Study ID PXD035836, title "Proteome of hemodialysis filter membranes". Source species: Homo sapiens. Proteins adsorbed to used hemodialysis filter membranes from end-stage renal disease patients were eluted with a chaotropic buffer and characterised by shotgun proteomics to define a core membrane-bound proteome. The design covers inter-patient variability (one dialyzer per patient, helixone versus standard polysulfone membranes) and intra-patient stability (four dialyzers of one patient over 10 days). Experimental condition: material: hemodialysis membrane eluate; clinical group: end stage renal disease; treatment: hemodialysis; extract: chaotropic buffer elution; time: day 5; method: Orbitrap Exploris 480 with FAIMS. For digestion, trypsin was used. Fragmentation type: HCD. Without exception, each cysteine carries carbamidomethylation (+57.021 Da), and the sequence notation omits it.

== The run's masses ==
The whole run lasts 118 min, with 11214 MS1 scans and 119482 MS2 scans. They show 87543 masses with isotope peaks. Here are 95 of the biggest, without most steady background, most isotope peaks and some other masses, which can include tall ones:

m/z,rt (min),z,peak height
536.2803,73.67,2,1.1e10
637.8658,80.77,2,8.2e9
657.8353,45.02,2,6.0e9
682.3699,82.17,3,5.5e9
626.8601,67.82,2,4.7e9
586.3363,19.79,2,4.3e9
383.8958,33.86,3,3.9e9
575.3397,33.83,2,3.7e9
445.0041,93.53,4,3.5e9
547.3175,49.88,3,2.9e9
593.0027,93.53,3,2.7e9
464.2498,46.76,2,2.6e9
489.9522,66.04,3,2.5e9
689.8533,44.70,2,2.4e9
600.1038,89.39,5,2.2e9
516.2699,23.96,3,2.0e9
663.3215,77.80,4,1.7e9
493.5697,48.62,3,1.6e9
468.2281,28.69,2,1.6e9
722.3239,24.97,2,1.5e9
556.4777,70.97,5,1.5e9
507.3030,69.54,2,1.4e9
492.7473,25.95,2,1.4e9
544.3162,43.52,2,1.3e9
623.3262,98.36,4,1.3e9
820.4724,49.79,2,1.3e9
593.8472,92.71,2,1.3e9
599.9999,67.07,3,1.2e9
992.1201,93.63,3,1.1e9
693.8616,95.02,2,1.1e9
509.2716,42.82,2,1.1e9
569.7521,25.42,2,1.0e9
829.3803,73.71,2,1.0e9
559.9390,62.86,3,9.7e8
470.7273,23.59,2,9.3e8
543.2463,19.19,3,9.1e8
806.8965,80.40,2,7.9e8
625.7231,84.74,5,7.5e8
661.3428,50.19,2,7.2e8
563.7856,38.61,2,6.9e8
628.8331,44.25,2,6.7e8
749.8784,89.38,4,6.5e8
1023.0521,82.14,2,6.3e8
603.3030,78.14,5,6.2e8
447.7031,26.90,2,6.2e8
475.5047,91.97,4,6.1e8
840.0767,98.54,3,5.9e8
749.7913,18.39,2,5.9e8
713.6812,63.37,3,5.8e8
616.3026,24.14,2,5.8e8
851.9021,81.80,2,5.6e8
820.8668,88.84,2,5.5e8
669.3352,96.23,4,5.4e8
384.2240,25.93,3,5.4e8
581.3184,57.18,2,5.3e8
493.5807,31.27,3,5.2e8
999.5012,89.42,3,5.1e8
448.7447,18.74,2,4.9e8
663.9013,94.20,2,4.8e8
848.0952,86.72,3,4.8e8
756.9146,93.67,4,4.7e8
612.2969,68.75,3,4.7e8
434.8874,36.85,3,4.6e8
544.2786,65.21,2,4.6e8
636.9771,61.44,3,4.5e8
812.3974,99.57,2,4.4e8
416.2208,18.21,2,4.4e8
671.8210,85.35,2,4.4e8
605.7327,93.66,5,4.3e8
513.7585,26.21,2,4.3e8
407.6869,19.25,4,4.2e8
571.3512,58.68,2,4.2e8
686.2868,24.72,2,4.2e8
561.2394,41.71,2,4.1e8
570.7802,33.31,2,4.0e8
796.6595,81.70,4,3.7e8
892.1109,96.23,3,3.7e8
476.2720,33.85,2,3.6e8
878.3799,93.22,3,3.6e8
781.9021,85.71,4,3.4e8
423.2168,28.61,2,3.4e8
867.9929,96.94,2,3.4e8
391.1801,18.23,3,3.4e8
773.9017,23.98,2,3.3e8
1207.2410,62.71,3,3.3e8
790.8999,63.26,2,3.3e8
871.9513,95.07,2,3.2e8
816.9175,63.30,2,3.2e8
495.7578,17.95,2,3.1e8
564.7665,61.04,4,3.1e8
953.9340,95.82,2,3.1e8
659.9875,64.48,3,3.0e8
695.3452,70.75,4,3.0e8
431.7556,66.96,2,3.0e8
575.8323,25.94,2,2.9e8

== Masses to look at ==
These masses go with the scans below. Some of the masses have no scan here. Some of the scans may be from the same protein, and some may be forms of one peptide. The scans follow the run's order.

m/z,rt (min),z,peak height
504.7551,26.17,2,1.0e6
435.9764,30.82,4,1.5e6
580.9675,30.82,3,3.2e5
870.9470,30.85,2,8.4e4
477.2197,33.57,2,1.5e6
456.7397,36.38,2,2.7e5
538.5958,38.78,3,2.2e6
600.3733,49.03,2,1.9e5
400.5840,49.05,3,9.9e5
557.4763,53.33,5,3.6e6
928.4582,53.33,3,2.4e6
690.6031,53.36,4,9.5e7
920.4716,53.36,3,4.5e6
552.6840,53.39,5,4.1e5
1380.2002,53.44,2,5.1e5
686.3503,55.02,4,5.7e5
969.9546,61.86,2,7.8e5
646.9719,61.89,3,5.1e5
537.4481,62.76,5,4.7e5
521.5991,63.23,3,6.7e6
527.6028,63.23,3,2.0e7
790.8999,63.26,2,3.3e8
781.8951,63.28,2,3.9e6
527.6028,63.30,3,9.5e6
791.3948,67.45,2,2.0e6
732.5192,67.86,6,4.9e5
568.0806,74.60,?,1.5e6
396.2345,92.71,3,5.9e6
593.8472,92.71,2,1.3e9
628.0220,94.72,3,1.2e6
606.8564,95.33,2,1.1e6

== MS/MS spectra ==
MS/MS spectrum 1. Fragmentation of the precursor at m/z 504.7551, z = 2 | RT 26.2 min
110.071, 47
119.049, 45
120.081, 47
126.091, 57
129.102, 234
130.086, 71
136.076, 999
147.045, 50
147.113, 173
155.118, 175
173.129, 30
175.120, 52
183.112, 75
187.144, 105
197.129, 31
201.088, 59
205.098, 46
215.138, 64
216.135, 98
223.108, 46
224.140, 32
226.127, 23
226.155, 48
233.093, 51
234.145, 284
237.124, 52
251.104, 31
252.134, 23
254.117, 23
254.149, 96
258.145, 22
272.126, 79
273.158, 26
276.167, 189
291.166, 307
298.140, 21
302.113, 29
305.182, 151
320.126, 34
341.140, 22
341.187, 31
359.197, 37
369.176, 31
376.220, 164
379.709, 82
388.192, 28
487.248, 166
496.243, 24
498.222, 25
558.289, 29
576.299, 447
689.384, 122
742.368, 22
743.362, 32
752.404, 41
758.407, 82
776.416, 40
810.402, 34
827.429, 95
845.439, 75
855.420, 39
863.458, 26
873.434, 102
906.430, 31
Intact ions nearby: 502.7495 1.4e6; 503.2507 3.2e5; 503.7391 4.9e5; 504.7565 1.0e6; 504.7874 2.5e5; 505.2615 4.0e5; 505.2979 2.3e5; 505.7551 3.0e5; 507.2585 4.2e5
Ion assignments: y1 +K 147.113; y2 +S 234.145; y3 +A 305.182; y4 +A 376.220; y6 +AE 576.299; y7 +L 689.384; y8 +S[-18.0106] 758.407; y8^2 379.709; y9 +S 845.439; b2 +YS 251.104; b3 +S[-18.0106] 320.126; y1-18 129.102; y1-17 130.086; y2-18 216.135; y4-17 359.197; y5-18 487.248; y6-18 558.289; y9-18 827.429; b2-18 233.093; b3-18 302.113; a2 223.108; precursor-17^2 496.243; int. S[-18.0106]L-28 155.118; int. S[-18.0106]L 183.112; int. AE 201.088; int. S[-18.0106]LA 254.149; int. AEA 272.126; Y immonium 136.076
Peptide candidates:
#1 YSS[-18.0106]LAEAASK, probability 0.70
#2 YS[-18.0106]SLAEAASK, probability 0.20
Source protein: Carbonic anhydrase 1 (CA1, P00915)

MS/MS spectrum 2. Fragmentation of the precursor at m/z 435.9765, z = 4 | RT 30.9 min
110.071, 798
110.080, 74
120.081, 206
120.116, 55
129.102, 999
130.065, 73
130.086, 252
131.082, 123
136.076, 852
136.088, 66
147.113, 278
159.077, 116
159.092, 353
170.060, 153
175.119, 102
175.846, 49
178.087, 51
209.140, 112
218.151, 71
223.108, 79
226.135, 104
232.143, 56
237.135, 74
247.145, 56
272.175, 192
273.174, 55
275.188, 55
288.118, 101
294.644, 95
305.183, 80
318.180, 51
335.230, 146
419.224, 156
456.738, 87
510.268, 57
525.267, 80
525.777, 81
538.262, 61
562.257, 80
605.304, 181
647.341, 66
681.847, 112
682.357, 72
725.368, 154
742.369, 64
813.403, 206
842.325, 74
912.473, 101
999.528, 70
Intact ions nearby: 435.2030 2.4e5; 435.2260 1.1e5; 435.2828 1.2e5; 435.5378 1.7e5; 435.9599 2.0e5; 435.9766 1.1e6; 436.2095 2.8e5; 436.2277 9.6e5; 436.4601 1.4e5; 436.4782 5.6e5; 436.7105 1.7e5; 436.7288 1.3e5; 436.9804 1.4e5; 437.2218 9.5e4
Ion assignments: y1 +K 147.113; y2 +A 218.151; y3 +S 305.183; y4 +N 419.224; y5 +W 605.304; y6 +H 742.369; y7 +A 813.403; y8 +V 912.473; y8^2 456.738; y9^2 +H 525.267; y12^2 +AEL 681.847; y13^2 +S 725.368; y14^3 +Y 538.262; b9 999.528; y1-18 129.102; y1-17 130.086; y5-17^2 294.644; b5-17 562.257; int. SA-28 131.082; int. SA 159.077; int. HV-28 209.140; int. HV 237.135; int. SAE 288.118; H immonium 110.071; Y immonium 136.076; W immonium 159.092
Peptide candidates:
#1 KYSAELHVAHWNSAK, probability 0.99
Source protein: Carbonic anhydrase 1 (CA1, P00915)

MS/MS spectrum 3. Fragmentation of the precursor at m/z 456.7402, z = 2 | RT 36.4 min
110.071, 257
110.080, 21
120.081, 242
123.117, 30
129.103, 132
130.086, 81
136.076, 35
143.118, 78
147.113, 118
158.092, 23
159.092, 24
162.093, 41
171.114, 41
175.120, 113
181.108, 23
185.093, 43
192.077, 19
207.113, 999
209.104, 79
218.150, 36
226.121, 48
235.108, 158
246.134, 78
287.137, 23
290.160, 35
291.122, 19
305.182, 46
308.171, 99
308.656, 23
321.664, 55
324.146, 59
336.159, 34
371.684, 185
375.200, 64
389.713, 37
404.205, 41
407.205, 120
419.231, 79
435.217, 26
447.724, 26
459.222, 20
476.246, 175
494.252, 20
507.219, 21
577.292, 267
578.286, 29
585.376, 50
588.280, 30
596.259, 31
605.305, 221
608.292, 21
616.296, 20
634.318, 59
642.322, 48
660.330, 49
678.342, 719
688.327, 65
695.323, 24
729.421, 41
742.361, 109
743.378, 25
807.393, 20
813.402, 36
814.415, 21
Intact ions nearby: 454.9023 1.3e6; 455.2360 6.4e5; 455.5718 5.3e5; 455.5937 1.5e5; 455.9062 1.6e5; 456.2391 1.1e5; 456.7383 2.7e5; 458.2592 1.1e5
Relative to scan 2, the neutral mass is about 828.41 Da lighter. Shared peaks include scan 2's y1, y2, y3, y4, y5, y6 and y7. Moved by the same mass: scan 2's b9 to 171.114 (b2 here).
Ion assignments: y1 +K 147.113; y2 +A 218.150; y3 +S 305.182; y4 +N 419.231; y5 +W 605.305; y6 +H 742.361; y6^2 371.684; y7 +A 813.402; y7^2 407.205; b2 +VA 171.114; b3 +H 308.171; b4 +W 494.252; b5 +N 608.292; b6 +S 695.323; y1-18 129.103; y1-17 130.086; y5-17 588.280; b3-18 290.160; b4-18 476.246; a2 143.118; H immonium 110.071; W immonium 159.092
Peptide candidates:
#1 VAHWNSAK, probability 0.99
Source protein: Carbonic anhydrase 1 (CA1, P00915)

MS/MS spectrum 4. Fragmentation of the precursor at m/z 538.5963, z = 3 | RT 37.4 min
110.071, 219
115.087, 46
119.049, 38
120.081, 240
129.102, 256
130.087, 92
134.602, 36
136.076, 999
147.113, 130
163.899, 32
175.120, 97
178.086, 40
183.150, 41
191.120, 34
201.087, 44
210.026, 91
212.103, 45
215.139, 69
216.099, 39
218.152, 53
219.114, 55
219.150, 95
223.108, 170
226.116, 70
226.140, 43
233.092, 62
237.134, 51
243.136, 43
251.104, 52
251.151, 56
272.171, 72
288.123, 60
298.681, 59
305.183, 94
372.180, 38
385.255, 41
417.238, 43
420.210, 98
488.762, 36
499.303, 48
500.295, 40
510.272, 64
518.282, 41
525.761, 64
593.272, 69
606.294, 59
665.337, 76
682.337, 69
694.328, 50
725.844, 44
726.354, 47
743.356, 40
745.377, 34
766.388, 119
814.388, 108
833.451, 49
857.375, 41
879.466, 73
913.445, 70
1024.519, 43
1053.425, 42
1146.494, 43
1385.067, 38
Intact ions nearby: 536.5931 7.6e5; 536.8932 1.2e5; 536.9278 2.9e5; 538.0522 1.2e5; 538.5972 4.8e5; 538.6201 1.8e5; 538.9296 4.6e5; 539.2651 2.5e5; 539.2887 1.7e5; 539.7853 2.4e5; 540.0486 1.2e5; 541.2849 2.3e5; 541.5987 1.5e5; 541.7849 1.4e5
Compared with scan 2, the neutral mass is about 127.11 Da lighter. Shared peaks include that scan's y1, y2 and y3.
Ion assignments: y1 +K 147.113; y2 +A 218.152; y3 +S 305.183; y4 +N[+0.9840] 420.210; y5 +W 606.294; y6 +H 743.356; y6^2 372.180; y7 +A 814.388; y8 +V 913.445; y9^2 +H 525.761; y12^2 +AEL 682.337; b2 +YS 251.104; y1-18 129.102; y1-17 130.087; b2-18 233.092; a2 223.108; int. AE 201.087; int. EL-28 215.139; int. HV 237.134; int. EL 243.136; int. LH 251.151; int. SAE 288.123; H immonium 110.071; Y immonium 136.076
Peptide candidates:
#1 YSAELHVAHWN[+0.9840]SAK, probability 0.99
Source protein: Carbonic anhydrase 1 (CA1, P00915)

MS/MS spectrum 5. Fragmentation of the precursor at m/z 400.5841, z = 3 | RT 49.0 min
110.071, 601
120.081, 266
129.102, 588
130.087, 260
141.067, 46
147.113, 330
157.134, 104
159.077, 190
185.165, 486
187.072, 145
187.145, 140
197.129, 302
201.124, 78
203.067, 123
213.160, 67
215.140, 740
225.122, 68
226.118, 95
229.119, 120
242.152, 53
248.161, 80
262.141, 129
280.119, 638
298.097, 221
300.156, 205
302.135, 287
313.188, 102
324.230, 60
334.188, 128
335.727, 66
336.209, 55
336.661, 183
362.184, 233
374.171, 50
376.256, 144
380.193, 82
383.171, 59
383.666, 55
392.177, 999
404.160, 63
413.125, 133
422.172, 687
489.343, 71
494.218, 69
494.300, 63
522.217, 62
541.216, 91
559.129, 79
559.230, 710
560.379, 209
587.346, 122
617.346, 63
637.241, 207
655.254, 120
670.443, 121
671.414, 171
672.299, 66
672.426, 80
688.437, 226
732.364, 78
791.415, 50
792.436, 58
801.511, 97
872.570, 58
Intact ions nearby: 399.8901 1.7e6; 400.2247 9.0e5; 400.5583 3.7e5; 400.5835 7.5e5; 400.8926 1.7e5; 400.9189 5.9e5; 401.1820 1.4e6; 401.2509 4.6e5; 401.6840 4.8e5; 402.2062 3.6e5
Ion assignments: y1 +K 147.113; y2 +T 248.161; y3 +K 376.256; y4 +I 489.343; y5 +A 560.379; y6 +Q 688.437; y8 +AL 872.570; y9^2 +D 494.300; b2 +VL 213.160; y1-18 129.102; y1-17 130.087; y6-17 671.414; y6-17^2 336.209; a2 185.165
Peptide candidates:
#1 VLDALQAIKTK, probability 0.99
Source protein: Carbonic anhydrase 1 (CA1, P00915)

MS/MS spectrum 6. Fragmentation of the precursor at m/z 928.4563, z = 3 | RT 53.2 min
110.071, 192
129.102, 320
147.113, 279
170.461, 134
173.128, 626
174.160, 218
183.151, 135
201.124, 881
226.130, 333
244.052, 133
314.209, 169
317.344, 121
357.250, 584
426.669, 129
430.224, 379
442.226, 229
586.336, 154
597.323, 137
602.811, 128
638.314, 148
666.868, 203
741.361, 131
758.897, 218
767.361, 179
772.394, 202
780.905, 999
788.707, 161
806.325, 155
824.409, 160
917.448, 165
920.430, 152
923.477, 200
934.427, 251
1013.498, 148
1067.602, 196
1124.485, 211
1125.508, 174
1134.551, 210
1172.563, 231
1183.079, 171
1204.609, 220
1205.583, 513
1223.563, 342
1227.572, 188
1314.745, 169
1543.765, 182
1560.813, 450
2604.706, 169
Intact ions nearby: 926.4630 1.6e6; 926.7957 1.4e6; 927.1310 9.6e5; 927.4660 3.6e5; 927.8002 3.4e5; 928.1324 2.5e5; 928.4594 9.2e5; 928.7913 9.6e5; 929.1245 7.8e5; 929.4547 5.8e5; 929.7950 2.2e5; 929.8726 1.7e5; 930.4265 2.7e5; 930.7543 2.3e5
Ion assignments: y1 +K 147.113; y3 +PL 357.250; y9 1067.602; y11^2 +QH 666.868; y13 +PM 1560.813; y13^2 780.905; b2 +SL 201.124; b3 +L 314.209; b7 767.361; b11 1124.485; b12 +V 1223.563; y1-18 129.102; y13-17 1543.765; y13-17^2 772.394; y21-18^2 1183.079; b6-17 597.323; a2 173.128; H immonium 110.071
Peptide candidates:
#1 SLLSNVEGDNAVPMQHNNRPTQPLK and an aluminium ion in place of three protons (+23.958 Da), position not fixed by the fragments, probability 0.40
Source protein: Carbonic anhydrase 1 (CA1, P00915), if the peptide is right

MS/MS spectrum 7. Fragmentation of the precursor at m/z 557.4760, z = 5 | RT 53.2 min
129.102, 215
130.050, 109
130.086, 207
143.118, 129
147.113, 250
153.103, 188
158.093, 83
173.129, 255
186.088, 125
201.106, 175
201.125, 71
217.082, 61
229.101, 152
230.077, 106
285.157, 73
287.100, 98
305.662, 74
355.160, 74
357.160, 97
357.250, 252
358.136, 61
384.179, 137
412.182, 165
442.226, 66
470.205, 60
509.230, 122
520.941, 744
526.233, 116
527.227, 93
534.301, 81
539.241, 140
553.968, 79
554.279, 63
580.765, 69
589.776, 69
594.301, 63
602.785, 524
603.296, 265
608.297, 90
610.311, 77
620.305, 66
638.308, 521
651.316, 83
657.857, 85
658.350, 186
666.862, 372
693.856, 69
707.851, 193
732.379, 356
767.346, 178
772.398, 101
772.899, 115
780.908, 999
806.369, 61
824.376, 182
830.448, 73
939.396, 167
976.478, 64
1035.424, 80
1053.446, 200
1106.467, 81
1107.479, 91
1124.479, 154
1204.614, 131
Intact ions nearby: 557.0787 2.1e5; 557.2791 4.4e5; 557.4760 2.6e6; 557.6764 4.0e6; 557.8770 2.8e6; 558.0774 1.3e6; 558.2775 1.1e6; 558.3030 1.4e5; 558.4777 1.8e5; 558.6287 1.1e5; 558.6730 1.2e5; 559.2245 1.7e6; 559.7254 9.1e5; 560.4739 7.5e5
Ion assignments: no ion series assigned
Peptide candidates: unassigned

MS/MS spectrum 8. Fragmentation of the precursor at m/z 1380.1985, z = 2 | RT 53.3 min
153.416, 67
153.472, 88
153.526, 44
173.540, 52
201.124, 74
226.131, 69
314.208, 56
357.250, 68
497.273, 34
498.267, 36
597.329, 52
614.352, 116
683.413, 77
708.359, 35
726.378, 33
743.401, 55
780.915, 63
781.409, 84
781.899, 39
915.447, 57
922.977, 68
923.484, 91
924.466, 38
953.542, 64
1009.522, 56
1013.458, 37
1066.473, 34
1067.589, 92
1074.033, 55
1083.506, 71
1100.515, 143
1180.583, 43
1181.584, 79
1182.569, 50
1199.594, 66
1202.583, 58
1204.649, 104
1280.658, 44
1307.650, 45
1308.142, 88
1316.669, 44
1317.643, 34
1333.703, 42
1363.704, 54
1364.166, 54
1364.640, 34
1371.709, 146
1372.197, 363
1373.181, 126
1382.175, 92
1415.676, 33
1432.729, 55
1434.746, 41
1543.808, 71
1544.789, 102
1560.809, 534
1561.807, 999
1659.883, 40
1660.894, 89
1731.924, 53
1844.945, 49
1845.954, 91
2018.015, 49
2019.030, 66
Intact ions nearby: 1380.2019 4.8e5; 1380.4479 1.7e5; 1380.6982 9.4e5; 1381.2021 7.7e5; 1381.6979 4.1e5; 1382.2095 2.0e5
Ion assignments: y3 +PLK 357.250; y6 +PTQ 683.413; y8 +NR 953.542; y9 +N 1067.589; y10 +H 1204.649; y13 +PMQ 1560.809; y13^2 780.915; y14 +V 1659.883; y16 +NA 1844.945; y16^2 922.977; b2 +SL 201.124; b3 +L 314.208; b6 +SNV 614.352; b7 +E 743.401; b9 +GD 915.447; b11 +NA 1100.515; b12 +V 1199.594; y13-17 1543.808; b5-18 497.273; b6-17 597.329; b7-17 726.378; b11-17 1083.506; b12-18 1181.584; b12-17 1182.569; precursor-17^2 1371.709; y16^2 M+1 923.484; y13 M+1 1561.807; y16 M+1 1845.954
Peptide candidates:
#1 SLLSNVEGDNAVPMQHNNRPTQPLK, probability 0.99
Source protein: Carbonic anhydrase 1 (CA1, P00915)

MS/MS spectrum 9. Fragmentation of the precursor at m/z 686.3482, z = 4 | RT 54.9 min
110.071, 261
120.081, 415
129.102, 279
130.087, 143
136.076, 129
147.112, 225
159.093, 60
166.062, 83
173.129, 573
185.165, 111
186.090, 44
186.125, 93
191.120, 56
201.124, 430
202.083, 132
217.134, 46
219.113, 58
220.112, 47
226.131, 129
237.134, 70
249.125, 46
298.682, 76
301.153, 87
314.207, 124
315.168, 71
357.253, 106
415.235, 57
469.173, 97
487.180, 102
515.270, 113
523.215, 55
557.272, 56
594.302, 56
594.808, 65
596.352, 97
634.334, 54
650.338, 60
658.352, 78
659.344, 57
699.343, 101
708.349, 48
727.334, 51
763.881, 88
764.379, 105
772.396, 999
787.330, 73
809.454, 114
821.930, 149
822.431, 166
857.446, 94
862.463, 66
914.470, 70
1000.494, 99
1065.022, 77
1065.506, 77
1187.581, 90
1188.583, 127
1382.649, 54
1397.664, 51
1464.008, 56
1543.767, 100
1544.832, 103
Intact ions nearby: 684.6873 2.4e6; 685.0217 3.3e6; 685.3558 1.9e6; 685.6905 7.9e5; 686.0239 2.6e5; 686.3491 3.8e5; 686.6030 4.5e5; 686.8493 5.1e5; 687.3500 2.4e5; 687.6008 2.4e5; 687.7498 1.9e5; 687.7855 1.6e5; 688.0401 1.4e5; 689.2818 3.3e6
Ion assignments: y1 +K 147.112; y3 +PL 357.253; y11^2 658.352; y13 +PM 1543.767; y13^2 772.396; y13^3 515.270; y14^2 +V 821.930; y15^2 +A 857.446; y16^2 +N 914.470; y18^2 +GD 1000.494; y19^2 +E 1065.022; b2 +SL 201.124; b3 +L 314.207; y1-18 129.102; y1-17 130.087; y13-17^2 763.881; a2 173.129; int. NA 186.090; int. SN 202.083; int. SNV 301.153; int. LSN 315.168; H immonium 110.071; y13-17^2 M+1 764.379; y14^2 M+1 822.431
Peptide candidates:
#1 SLLSNVEGDNAVPMQHN[-17.0265]NRPTQPLK, probability 0.15
#2 SLLSNVEGDNAVPMQHNN[-17.0265]RPTQPLK, probability 0.10
#3 SLLSNVEGDNAVPMQ[-17.0265]HNNRPTQPLK, probability 0.05
#4 SLLSNVEGDNAVPMQHNNRPTQ[-17.0265]PLK, probability 0.05
Source protein: Carbonic anhydrase 1 (CA1, P00915), if the peptide is right

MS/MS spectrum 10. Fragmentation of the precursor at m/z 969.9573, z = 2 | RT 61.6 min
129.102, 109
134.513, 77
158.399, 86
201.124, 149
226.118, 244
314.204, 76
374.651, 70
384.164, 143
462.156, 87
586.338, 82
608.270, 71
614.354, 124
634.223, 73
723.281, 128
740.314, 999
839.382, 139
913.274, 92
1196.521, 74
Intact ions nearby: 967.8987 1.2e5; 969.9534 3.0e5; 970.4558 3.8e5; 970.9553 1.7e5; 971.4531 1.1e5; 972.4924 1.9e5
Relative to scan 8, the neutral mass is about 820.48 Da lighter. Shared peaks include that scan's b2, b3 and b6. Shifted by that mass: scan 8's y10 to 384.164 (y3 here), y13 to 740.314 (y6 here), y14 to 839.382 (y7 here).
Ion assignments: y3 +HNN 384.164; y6 +PMQ 740.314; y7 +V 839.382; y11 1196.521; b2 +SL 201.124; b3 +L 314.204; b6 +SNV 614.354; y6-17 723.281
Peptide candidates:
#1 SLLSNVEGDNAVPMQHNN, probability 0.90
Source protein: Carbonic anhydrase 1 (CA1, P00915)

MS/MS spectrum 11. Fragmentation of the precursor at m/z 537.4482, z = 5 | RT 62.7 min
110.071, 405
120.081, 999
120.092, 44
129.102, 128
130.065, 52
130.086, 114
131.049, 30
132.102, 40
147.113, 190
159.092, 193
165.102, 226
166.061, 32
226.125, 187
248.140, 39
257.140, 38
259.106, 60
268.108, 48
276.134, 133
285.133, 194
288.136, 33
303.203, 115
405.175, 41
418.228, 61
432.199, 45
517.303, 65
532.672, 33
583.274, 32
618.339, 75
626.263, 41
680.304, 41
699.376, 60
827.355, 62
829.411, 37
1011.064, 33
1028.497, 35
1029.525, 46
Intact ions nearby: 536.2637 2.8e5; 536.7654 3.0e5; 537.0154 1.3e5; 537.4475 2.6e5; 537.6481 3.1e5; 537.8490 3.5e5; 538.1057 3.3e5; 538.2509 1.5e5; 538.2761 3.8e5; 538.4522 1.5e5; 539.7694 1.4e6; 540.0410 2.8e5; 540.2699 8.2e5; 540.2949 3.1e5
Ion assignments: y1 +K 147.113; y3 +GV 303.203; y4 +D 418.228; y5 +V 517.303; y6 +T 618.339; y10 1028.497; y11^2 +H 583.274; y12^3 +E 432.199; b2 +FQ 276.134; y1-18 129.102; y1-17 130.086; b2-17 259.106; b6-17 827.355; a2 248.140; int. FH-28 257.140; int. FH 285.133; H immonium 110.071; F immonium 120.081; W immonium 159.092
Peptide candidates:
#1 FQFHFHWGSTNEHGSEHTVDGVK, probability 0.90
Source protein: Carbonic anhydrase 1 (CA1, P00915)

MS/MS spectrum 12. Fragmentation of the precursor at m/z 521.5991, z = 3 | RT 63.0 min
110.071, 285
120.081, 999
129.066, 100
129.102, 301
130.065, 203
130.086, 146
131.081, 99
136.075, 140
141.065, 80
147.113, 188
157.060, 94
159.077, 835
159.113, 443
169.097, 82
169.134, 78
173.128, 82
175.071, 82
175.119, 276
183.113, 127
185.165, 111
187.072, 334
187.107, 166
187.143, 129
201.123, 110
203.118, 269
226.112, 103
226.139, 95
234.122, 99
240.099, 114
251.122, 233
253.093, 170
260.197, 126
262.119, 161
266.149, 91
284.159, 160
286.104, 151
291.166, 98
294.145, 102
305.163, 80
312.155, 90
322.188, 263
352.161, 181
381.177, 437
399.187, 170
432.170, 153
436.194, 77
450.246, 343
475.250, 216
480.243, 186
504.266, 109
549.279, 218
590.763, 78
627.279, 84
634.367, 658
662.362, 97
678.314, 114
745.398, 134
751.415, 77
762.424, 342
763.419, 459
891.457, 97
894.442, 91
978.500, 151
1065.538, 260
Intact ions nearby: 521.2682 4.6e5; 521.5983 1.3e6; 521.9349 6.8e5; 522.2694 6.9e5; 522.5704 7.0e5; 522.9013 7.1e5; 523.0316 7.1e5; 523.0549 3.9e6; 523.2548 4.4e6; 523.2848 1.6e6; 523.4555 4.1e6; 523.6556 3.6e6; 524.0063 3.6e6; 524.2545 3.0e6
Ion assignments: y1 +R 175.119; y2 +F 322.188; y3 +Q 450.246; y5 +LA 634.367; y6 +Q 762.424; y8 +SE 978.500; y9 +S 1065.538; b3 +[-18.0106]-ESI 312.155; b4 +S 399.187; y2-17 305.163; y6-17 745.398; b3-18 294.145; b4-18 381.177; b5-18 480.243; a3 284.159; int. SSEQ 432.170; F immonium 120.081
Peptide candidates:
#1 [-18.0106]-ESISVSSEQLAQFR, probability 0.70
Source protein: Carbonic anhydrase 1 (CA1, P00915), if the peptide is right

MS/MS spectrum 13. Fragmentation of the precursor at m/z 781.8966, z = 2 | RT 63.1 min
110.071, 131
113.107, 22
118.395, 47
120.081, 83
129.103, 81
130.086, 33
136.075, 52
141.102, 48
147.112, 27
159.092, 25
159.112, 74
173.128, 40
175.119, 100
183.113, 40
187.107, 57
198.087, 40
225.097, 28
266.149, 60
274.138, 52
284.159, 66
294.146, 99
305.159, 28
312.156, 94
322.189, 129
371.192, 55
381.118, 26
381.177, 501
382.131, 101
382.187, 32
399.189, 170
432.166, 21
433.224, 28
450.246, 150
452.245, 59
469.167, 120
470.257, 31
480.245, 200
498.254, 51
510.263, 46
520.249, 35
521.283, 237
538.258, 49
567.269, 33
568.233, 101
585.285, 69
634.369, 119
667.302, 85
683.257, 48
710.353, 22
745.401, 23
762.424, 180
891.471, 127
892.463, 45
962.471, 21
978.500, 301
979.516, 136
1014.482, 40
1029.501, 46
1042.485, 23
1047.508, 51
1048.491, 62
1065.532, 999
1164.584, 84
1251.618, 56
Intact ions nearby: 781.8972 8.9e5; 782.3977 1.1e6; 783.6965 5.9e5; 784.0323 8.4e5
Ion assignments: y1 +R 175.119; y2 +F 322.189; y3 +Q 450.246; y4 +A 521.283; y5 +L 634.369; y6 +Q 762.424; y7 +E 891.471; y8 +S 978.500; y9 +S 1065.532; y10 +V 1164.584; y11 +S 1251.618; b3 +[-18.0106]-ESI 312.156; b4 +S 399.189; b5 +V 498.254; b6 +S 585.285; y2-17 305.159; y3-17 433.224; y6-17 745.401; y9-18 1047.508; y9-17 1048.491; b3-18 294.146; b4-18 381.177; b5-18 480.245; b6-18 567.269; a3 284.159; a4 371.192; a5 470.257; int. SV-28 159.112; int. SV 187.107; int. SVS 274.138; F immonium 120.081
Peptide candidates:
#1 [-18.0106]-ESISVSSEQLAQFR, probability 0.70
Source protein: Carbonic anhydrase 1 (CA1, P00915), if the peptide is right

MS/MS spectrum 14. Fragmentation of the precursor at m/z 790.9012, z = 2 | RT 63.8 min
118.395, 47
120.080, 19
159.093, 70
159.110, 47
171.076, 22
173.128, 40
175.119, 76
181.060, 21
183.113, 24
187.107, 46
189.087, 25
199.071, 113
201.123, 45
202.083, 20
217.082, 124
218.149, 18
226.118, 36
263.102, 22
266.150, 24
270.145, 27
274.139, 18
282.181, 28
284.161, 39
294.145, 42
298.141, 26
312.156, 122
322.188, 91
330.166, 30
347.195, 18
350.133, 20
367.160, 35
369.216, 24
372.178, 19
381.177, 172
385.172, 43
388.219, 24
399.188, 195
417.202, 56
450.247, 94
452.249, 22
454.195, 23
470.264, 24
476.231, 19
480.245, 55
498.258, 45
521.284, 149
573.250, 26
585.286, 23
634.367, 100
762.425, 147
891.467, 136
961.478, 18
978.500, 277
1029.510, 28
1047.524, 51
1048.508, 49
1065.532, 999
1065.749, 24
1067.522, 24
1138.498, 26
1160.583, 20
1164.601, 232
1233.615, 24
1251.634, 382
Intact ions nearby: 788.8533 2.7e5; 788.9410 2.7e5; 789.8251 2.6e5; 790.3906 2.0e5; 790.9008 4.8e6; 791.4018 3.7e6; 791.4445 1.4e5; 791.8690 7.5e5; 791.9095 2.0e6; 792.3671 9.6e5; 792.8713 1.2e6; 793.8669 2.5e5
Ion assignments: y1 +R 175.119; y2 +F 322.188; y3 +Q 450.247; y4 +A 521.284; y5 +L 634.367; y6 +Q 762.425; y7 +E 891.467; y8 +S 978.500; y9 +S 1065.532; y10 +V 1164.601; y11 +S 1251.634; b2 +ES 217.082; b3 +I 330.166; b4 +S 417.202; y8-17 961.478; y9-18 1047.524; y9-17 1048.508; y11-18 1233.615; b2-18 199.071; b3-18 312.156; b4-18 399.188; b5-18 498.258; b6-18 585.286; a2 189.087; int. SI-28 173.128; int. SI-18 183.113; int. SV 187.107; int. SI 201.123; int. SVS 274.139; F immonium 120.080
Peptide candidates:
#1 ESISVSSEQLAQFR, probability 0.99
Source protein: Carbonic anhydrase 1 (CA1, P00915)

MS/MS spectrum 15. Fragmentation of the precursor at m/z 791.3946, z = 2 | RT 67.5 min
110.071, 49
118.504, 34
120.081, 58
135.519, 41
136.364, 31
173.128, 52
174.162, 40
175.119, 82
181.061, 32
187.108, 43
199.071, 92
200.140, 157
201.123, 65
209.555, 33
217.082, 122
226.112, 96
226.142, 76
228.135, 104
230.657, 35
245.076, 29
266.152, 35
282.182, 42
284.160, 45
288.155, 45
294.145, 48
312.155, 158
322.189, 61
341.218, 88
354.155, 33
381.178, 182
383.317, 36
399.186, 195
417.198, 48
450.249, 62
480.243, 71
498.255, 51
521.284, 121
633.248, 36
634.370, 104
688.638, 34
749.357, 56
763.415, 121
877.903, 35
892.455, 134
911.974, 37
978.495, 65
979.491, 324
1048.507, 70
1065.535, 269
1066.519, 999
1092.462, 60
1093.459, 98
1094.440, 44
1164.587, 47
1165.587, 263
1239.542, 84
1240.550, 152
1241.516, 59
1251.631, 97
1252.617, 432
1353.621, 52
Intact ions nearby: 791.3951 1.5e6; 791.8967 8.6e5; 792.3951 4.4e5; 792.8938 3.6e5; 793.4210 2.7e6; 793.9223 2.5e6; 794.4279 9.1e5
Against scan 14, the neutral mass is about 0.99 Da heavier. Recurring here: scan 14's b2, b4, y1, y2, y3, y4 and y5. Moved by the same mass: scan 14's y6 to 763.415, y7 to 892.455, y8 to 979.491, y9 to 1066.519, y10 to 1165.587.
Ion assignments: y1 +R 175.119; y2 +F 322.189; y3 +Q 450.249; y4 +A 521.284; y5 +L 634.370; y6 +Q[+0.9840] 763.415; y7 +E 892.455; y8 +S 979.491; y9 +S 1066.519; y10 +V 1165.587; y11 +S 1252.617; b2 +ES 217.082; b4 +IS 417.198; y9-18 1048.507; b2-18 199.071; b3-18 312.155; b4-18 399.186; b5-18 498.255; int. SI-28 173.128; int. SV 187.108; int. SI 201.123; int. SIS 288.155; F immonium 120.081
Peptide candidates:
#1 ESISVSSEQ[+0.9840]LAQFR, probability 0.99
Source protein: Carbonic anhydrase 1 (CA1, P00915)

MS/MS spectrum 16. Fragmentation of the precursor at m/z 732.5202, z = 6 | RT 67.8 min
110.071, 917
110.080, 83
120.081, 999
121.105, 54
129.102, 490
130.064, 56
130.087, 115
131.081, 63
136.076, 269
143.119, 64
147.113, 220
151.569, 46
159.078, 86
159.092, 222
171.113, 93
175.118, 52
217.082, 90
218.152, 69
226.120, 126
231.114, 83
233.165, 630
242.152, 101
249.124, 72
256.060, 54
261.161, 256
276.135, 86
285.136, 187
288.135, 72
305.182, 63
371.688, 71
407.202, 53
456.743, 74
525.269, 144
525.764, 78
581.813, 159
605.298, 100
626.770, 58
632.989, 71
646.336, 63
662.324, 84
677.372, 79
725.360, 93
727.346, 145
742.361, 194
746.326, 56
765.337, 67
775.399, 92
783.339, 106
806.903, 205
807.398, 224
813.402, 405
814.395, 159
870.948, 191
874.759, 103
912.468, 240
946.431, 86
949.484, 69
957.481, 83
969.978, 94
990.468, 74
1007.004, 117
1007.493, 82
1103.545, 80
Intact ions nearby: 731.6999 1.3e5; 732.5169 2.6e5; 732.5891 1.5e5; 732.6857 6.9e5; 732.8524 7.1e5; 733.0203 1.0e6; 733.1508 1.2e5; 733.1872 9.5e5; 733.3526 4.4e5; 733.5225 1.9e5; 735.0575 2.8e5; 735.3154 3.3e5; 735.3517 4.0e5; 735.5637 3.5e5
Compared with scan 2, the neutral mass is about 2649.20 Da heavier. Shared peaks include that scan's y3, y5, y6, y7, y8, y8^2, y9^2 and y13^2.
Ion assignments: y1 +K 147.113; y2 +A 218.152; y3 +S 305.182; y5 +WN 605.298; y6 +H 742.361; y6^2 371.688; y7 +A 813.402; y7^2 407.202; y8 +V 912.468; y8^2 456.743; y9^2 +H 525.269; y10^2 +L 581.813; y11^2 +E 646.336; y13^2 +SA 725.360; y14^2 +Y 806.903; y15^2 +K 870.948; y17^3 +GV 632.989; y24^3 874.759; b2 +LF 261.161; b7 957.481; y1-18 129.102; y1-17 130.087; a2 233.165; int. SA-28 131.081; int. VA-28 143.119; int. SA 159.078; int. VA 171.113; int. SE 217.082; int. FQ 276.135; int. FH 285.136; H immonium 110.071; F immonium 120.081; Y immonium 136.076; W immonium 159.092; y14^2 M+1 807.398
Peptide candidates:
#1 LFQFHFHWGSTNEHGSEHTVDGVKYSAELHVAHWNSAK, probability 0.90
Source protein: Carbonic anhydrase 1 (CA1, P00915)

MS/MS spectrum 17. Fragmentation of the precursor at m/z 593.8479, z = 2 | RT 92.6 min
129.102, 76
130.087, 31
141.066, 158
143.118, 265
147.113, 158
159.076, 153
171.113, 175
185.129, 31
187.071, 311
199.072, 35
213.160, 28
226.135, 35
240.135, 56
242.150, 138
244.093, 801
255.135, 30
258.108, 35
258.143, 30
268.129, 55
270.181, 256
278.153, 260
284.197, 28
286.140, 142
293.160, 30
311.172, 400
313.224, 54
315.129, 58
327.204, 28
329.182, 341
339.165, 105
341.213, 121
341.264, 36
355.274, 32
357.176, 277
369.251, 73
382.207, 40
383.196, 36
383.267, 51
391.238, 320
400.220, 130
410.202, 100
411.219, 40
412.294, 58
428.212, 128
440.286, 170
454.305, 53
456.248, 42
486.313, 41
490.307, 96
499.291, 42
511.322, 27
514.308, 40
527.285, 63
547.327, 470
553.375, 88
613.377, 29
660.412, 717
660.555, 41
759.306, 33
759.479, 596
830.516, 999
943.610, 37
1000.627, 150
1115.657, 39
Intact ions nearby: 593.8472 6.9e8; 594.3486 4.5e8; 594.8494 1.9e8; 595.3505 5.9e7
Ion assignments: y1 +K 147.113; y2 +M 278.153; y3 +L 391.238; y4 +V 490.307; y5 +G 547.327; y6 +I 660.412; y7 +V 759.479; y8 +A 830.516; y9 +L 943.610; y10 +G 1000.627; y11 +D 1115.657; b2 +AD 187.071; b3 +G 244.093; b4 +L 357.176; b5 +A 428.212; b6 +V 527.285; y1-18 129.102; y1-17 130.087; b4-18 339.165; b5-18 410.202; a2 159.076; a4 329.182; a5 400.220; a6 499.291; int. GL-28 143.118; int. GL 171.113; int. LA 185.129; int. VI 213.160; int. GLA 242.150; int. VIG 270.181; int. LAV 284.197; int. DGL 286.140; int. VIGV 369.251; int. IGVL 383.267
Peptide candidates:
#1 ADGLAVIGVLMK, probability 0.99
Source protein: Carbonic anhydrase 1 (CA1, P00915)

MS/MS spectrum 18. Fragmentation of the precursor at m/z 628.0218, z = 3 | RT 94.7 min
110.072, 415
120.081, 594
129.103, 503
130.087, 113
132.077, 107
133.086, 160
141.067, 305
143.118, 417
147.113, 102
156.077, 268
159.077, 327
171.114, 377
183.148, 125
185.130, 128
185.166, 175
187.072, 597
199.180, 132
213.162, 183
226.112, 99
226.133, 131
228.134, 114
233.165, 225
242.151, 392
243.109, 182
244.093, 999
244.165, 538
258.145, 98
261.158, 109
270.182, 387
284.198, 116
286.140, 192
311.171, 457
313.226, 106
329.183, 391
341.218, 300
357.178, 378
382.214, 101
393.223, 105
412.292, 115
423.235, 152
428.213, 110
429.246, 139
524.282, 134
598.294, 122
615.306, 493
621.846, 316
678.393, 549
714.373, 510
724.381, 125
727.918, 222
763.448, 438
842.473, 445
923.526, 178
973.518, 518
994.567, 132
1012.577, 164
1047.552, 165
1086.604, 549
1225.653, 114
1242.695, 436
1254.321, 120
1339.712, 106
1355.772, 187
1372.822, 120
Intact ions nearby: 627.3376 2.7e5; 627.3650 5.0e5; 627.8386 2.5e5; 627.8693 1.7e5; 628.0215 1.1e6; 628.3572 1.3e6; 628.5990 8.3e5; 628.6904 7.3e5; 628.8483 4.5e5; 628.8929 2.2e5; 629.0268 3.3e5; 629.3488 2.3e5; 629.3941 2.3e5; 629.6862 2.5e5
Compared with scan 17, this peptide measures about 695.36 Da heavier. Shared peaks include scan 17's b2, b3, b4, b5 and y1. Shifted by that mass: that scan's y2 to 973.518 (y9 here), y3 to 1086.604 (y10 here), y5 to 1242.695 (y12 here), y6 to 1355.772 (y13 here).
Ion assignments: y1 +K 147.113; y2 +P 244.165; y4 +AN 429.246; y6 +GE 615.306; y7 +V 714.373; y8 +K 842.473; y9 +M 973.518; y10 +L 1086.604; y12 +GV 1242.695; y12^2 621.846; y13 +I 1355.772; y13^2 678.393; y14^2 +V 727.918; y15^2 +A 763.448; b2 +AD 187.072; b3 +G 244.093; b4 +L 357.178; b5 +A 428.213; y1-18 129.103; y1-17 130.087; y6-17 598.294; y12-17 1225.653; a2 159.077; a4 329.183; int. GL-28 143.118; int. GL 171.114; int. LA 185.130; int. VI-28 185.166; int. VI 213.162; int. GLA 242.151; int. VIG 270.182; int. LAV 284.198; int. DGL 286.140; int. GLAV 341.218
Peptide candidates:
#1 ADGLAVIGVLMKVGEANPK, probability 0.99
Source protein: Carbonic anhydrase 1 (CA1, P00915)

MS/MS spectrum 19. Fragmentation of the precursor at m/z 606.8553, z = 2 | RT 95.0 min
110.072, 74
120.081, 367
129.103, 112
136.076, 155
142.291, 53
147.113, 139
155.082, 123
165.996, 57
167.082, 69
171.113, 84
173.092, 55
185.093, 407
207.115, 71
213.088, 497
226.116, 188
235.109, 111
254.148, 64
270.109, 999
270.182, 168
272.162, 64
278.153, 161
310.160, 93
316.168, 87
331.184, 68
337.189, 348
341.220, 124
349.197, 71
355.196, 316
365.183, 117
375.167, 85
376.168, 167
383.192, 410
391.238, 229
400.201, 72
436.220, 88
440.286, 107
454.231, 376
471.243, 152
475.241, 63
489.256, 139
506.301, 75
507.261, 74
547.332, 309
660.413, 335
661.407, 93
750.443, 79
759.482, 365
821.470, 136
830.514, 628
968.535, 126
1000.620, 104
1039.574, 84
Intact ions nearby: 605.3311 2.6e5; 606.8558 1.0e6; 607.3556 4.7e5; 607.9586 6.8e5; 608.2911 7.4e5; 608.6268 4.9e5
Compared with scan 17, the neutral mass is about 26.01 Da heavier. Shared peaks include scan 17's y1, y2, y3, y5, y6, y7, y8 and y10. Shifted by that mass: scan 17's b2 to 213.088, b3 to 270.109, b4 to 383.192, b5 to 454.231.
Ion assignments: y1 +K 147.113; y2 +M 278.153; y3 +L 391.238; y5 +GV 547.332; y6 +I 660.413; y7 +V 759.482; y8 +A 830.514; y10 +GL 1000.620; b2 +[+26.0157]-AD 213.088; b3 +G 270.109; b4 +L 383.192; b5 +A 454.231; y1-18 129.103; b4-18 365.183; b5-18 436.220; a2 185.093; a4 355.196; int. GL 171.113; int. VIG 270.182; int. GLAV 341.220
Peptide candidates:
#1 [+26.0157]-ADGLAVIGVLMK, probability 0.90
Source protein: Carbonic anhydrase 1 (CA1, P00915)

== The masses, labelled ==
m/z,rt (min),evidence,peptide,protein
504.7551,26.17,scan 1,YSS[-18.0106]LAEAASK (site uncertain),CA1
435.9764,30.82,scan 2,KYSAELHVAHWNSAK,CA1
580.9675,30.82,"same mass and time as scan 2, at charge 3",KYSAELHVAHWNSAK,CA1
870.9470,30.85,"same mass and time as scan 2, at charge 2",KYSAELHVAHWNSAK,CA1
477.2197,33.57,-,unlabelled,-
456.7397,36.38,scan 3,VAHWNSAK,CA1
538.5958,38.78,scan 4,YSAELHVAHWN[+0.9840]SAK,CA1
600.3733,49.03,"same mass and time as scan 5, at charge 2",VLDALQAIKTK,CA1
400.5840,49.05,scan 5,VLDALQAIKTK,CA1
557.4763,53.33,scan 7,unlabelled,-
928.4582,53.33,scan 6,"SLLSNVEGDNAVPMQHNNRPTQPLK plus an aluminium ion in place of three protons (+23.958 Da), site not determined (only a guess)","CA1, if the peptide is right"
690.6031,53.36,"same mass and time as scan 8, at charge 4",SLLSNVEGDNAVPMQHNNRPTQPLK,CA1
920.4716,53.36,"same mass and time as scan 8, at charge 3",SLLSNVEGDNAVPMQHNNRPTQPLK,CA1
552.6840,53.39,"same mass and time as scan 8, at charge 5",SLLSNVEGDNAVPMQHNNRPTQPLK,CA1
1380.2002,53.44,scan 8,SLLSNVEGDNAVPMQHNNRPTQPLK,CA1
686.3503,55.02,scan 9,SLLSNVEGDNAVPMQHN[-17.0265]NRPTQPLK (only a guess),"CA1, if the peptide is right"
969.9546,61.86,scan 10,SLLSNVEGDNAVPMQHNN,CA1
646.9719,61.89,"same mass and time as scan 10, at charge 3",SLLSNVEGDNAVPMQHNN,CA1
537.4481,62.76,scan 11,FQFHFHWGSTNEHGSEHTVDGVK,CA1
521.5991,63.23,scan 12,[-18.0106]-ESISVSSEQLAQFR (uncertain),"CA1, if the peptide is right"
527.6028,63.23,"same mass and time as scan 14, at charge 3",ESISVSSEQLAQFR,CA1
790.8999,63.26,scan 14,ESISVSSEQLAQFR,CA1
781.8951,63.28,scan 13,[-18.0106]-ESISVSSEQLAQFR (uncertain),"CA1, if the peptide is right"
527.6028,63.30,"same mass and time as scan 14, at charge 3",ESISVSSEQLAQFR,CA1
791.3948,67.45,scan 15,ESISVSSEQ[+0.9840]LAQFR,CA1
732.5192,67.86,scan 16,LFQFHFHWGSTNEHGSEHTVDGVKYSAELHVAHWNSAK,CA1
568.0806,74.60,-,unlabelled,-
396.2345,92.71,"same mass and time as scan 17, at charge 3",ADGLAVIGVLMK,CA1
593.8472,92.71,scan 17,ADGLAVIGVLMK,CA1
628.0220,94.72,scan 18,ADGLAVIGVLMKVGEANPK,CA1
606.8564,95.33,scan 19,[+26.0157]-ADGLAVIGVLMK,CA1

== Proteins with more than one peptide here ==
- Scans 1, 2, 3, 4, 5, 8, 10, 11, 14, 15, 16, 17, 18 and 19: 12 peptides of Carbonic anhydrase 1 (CA1, P00915). These scans cover residues 91-157, 161-171 and 215-253 of its 261 residues. Scans 6, 9, 12 and 13 may belong here too.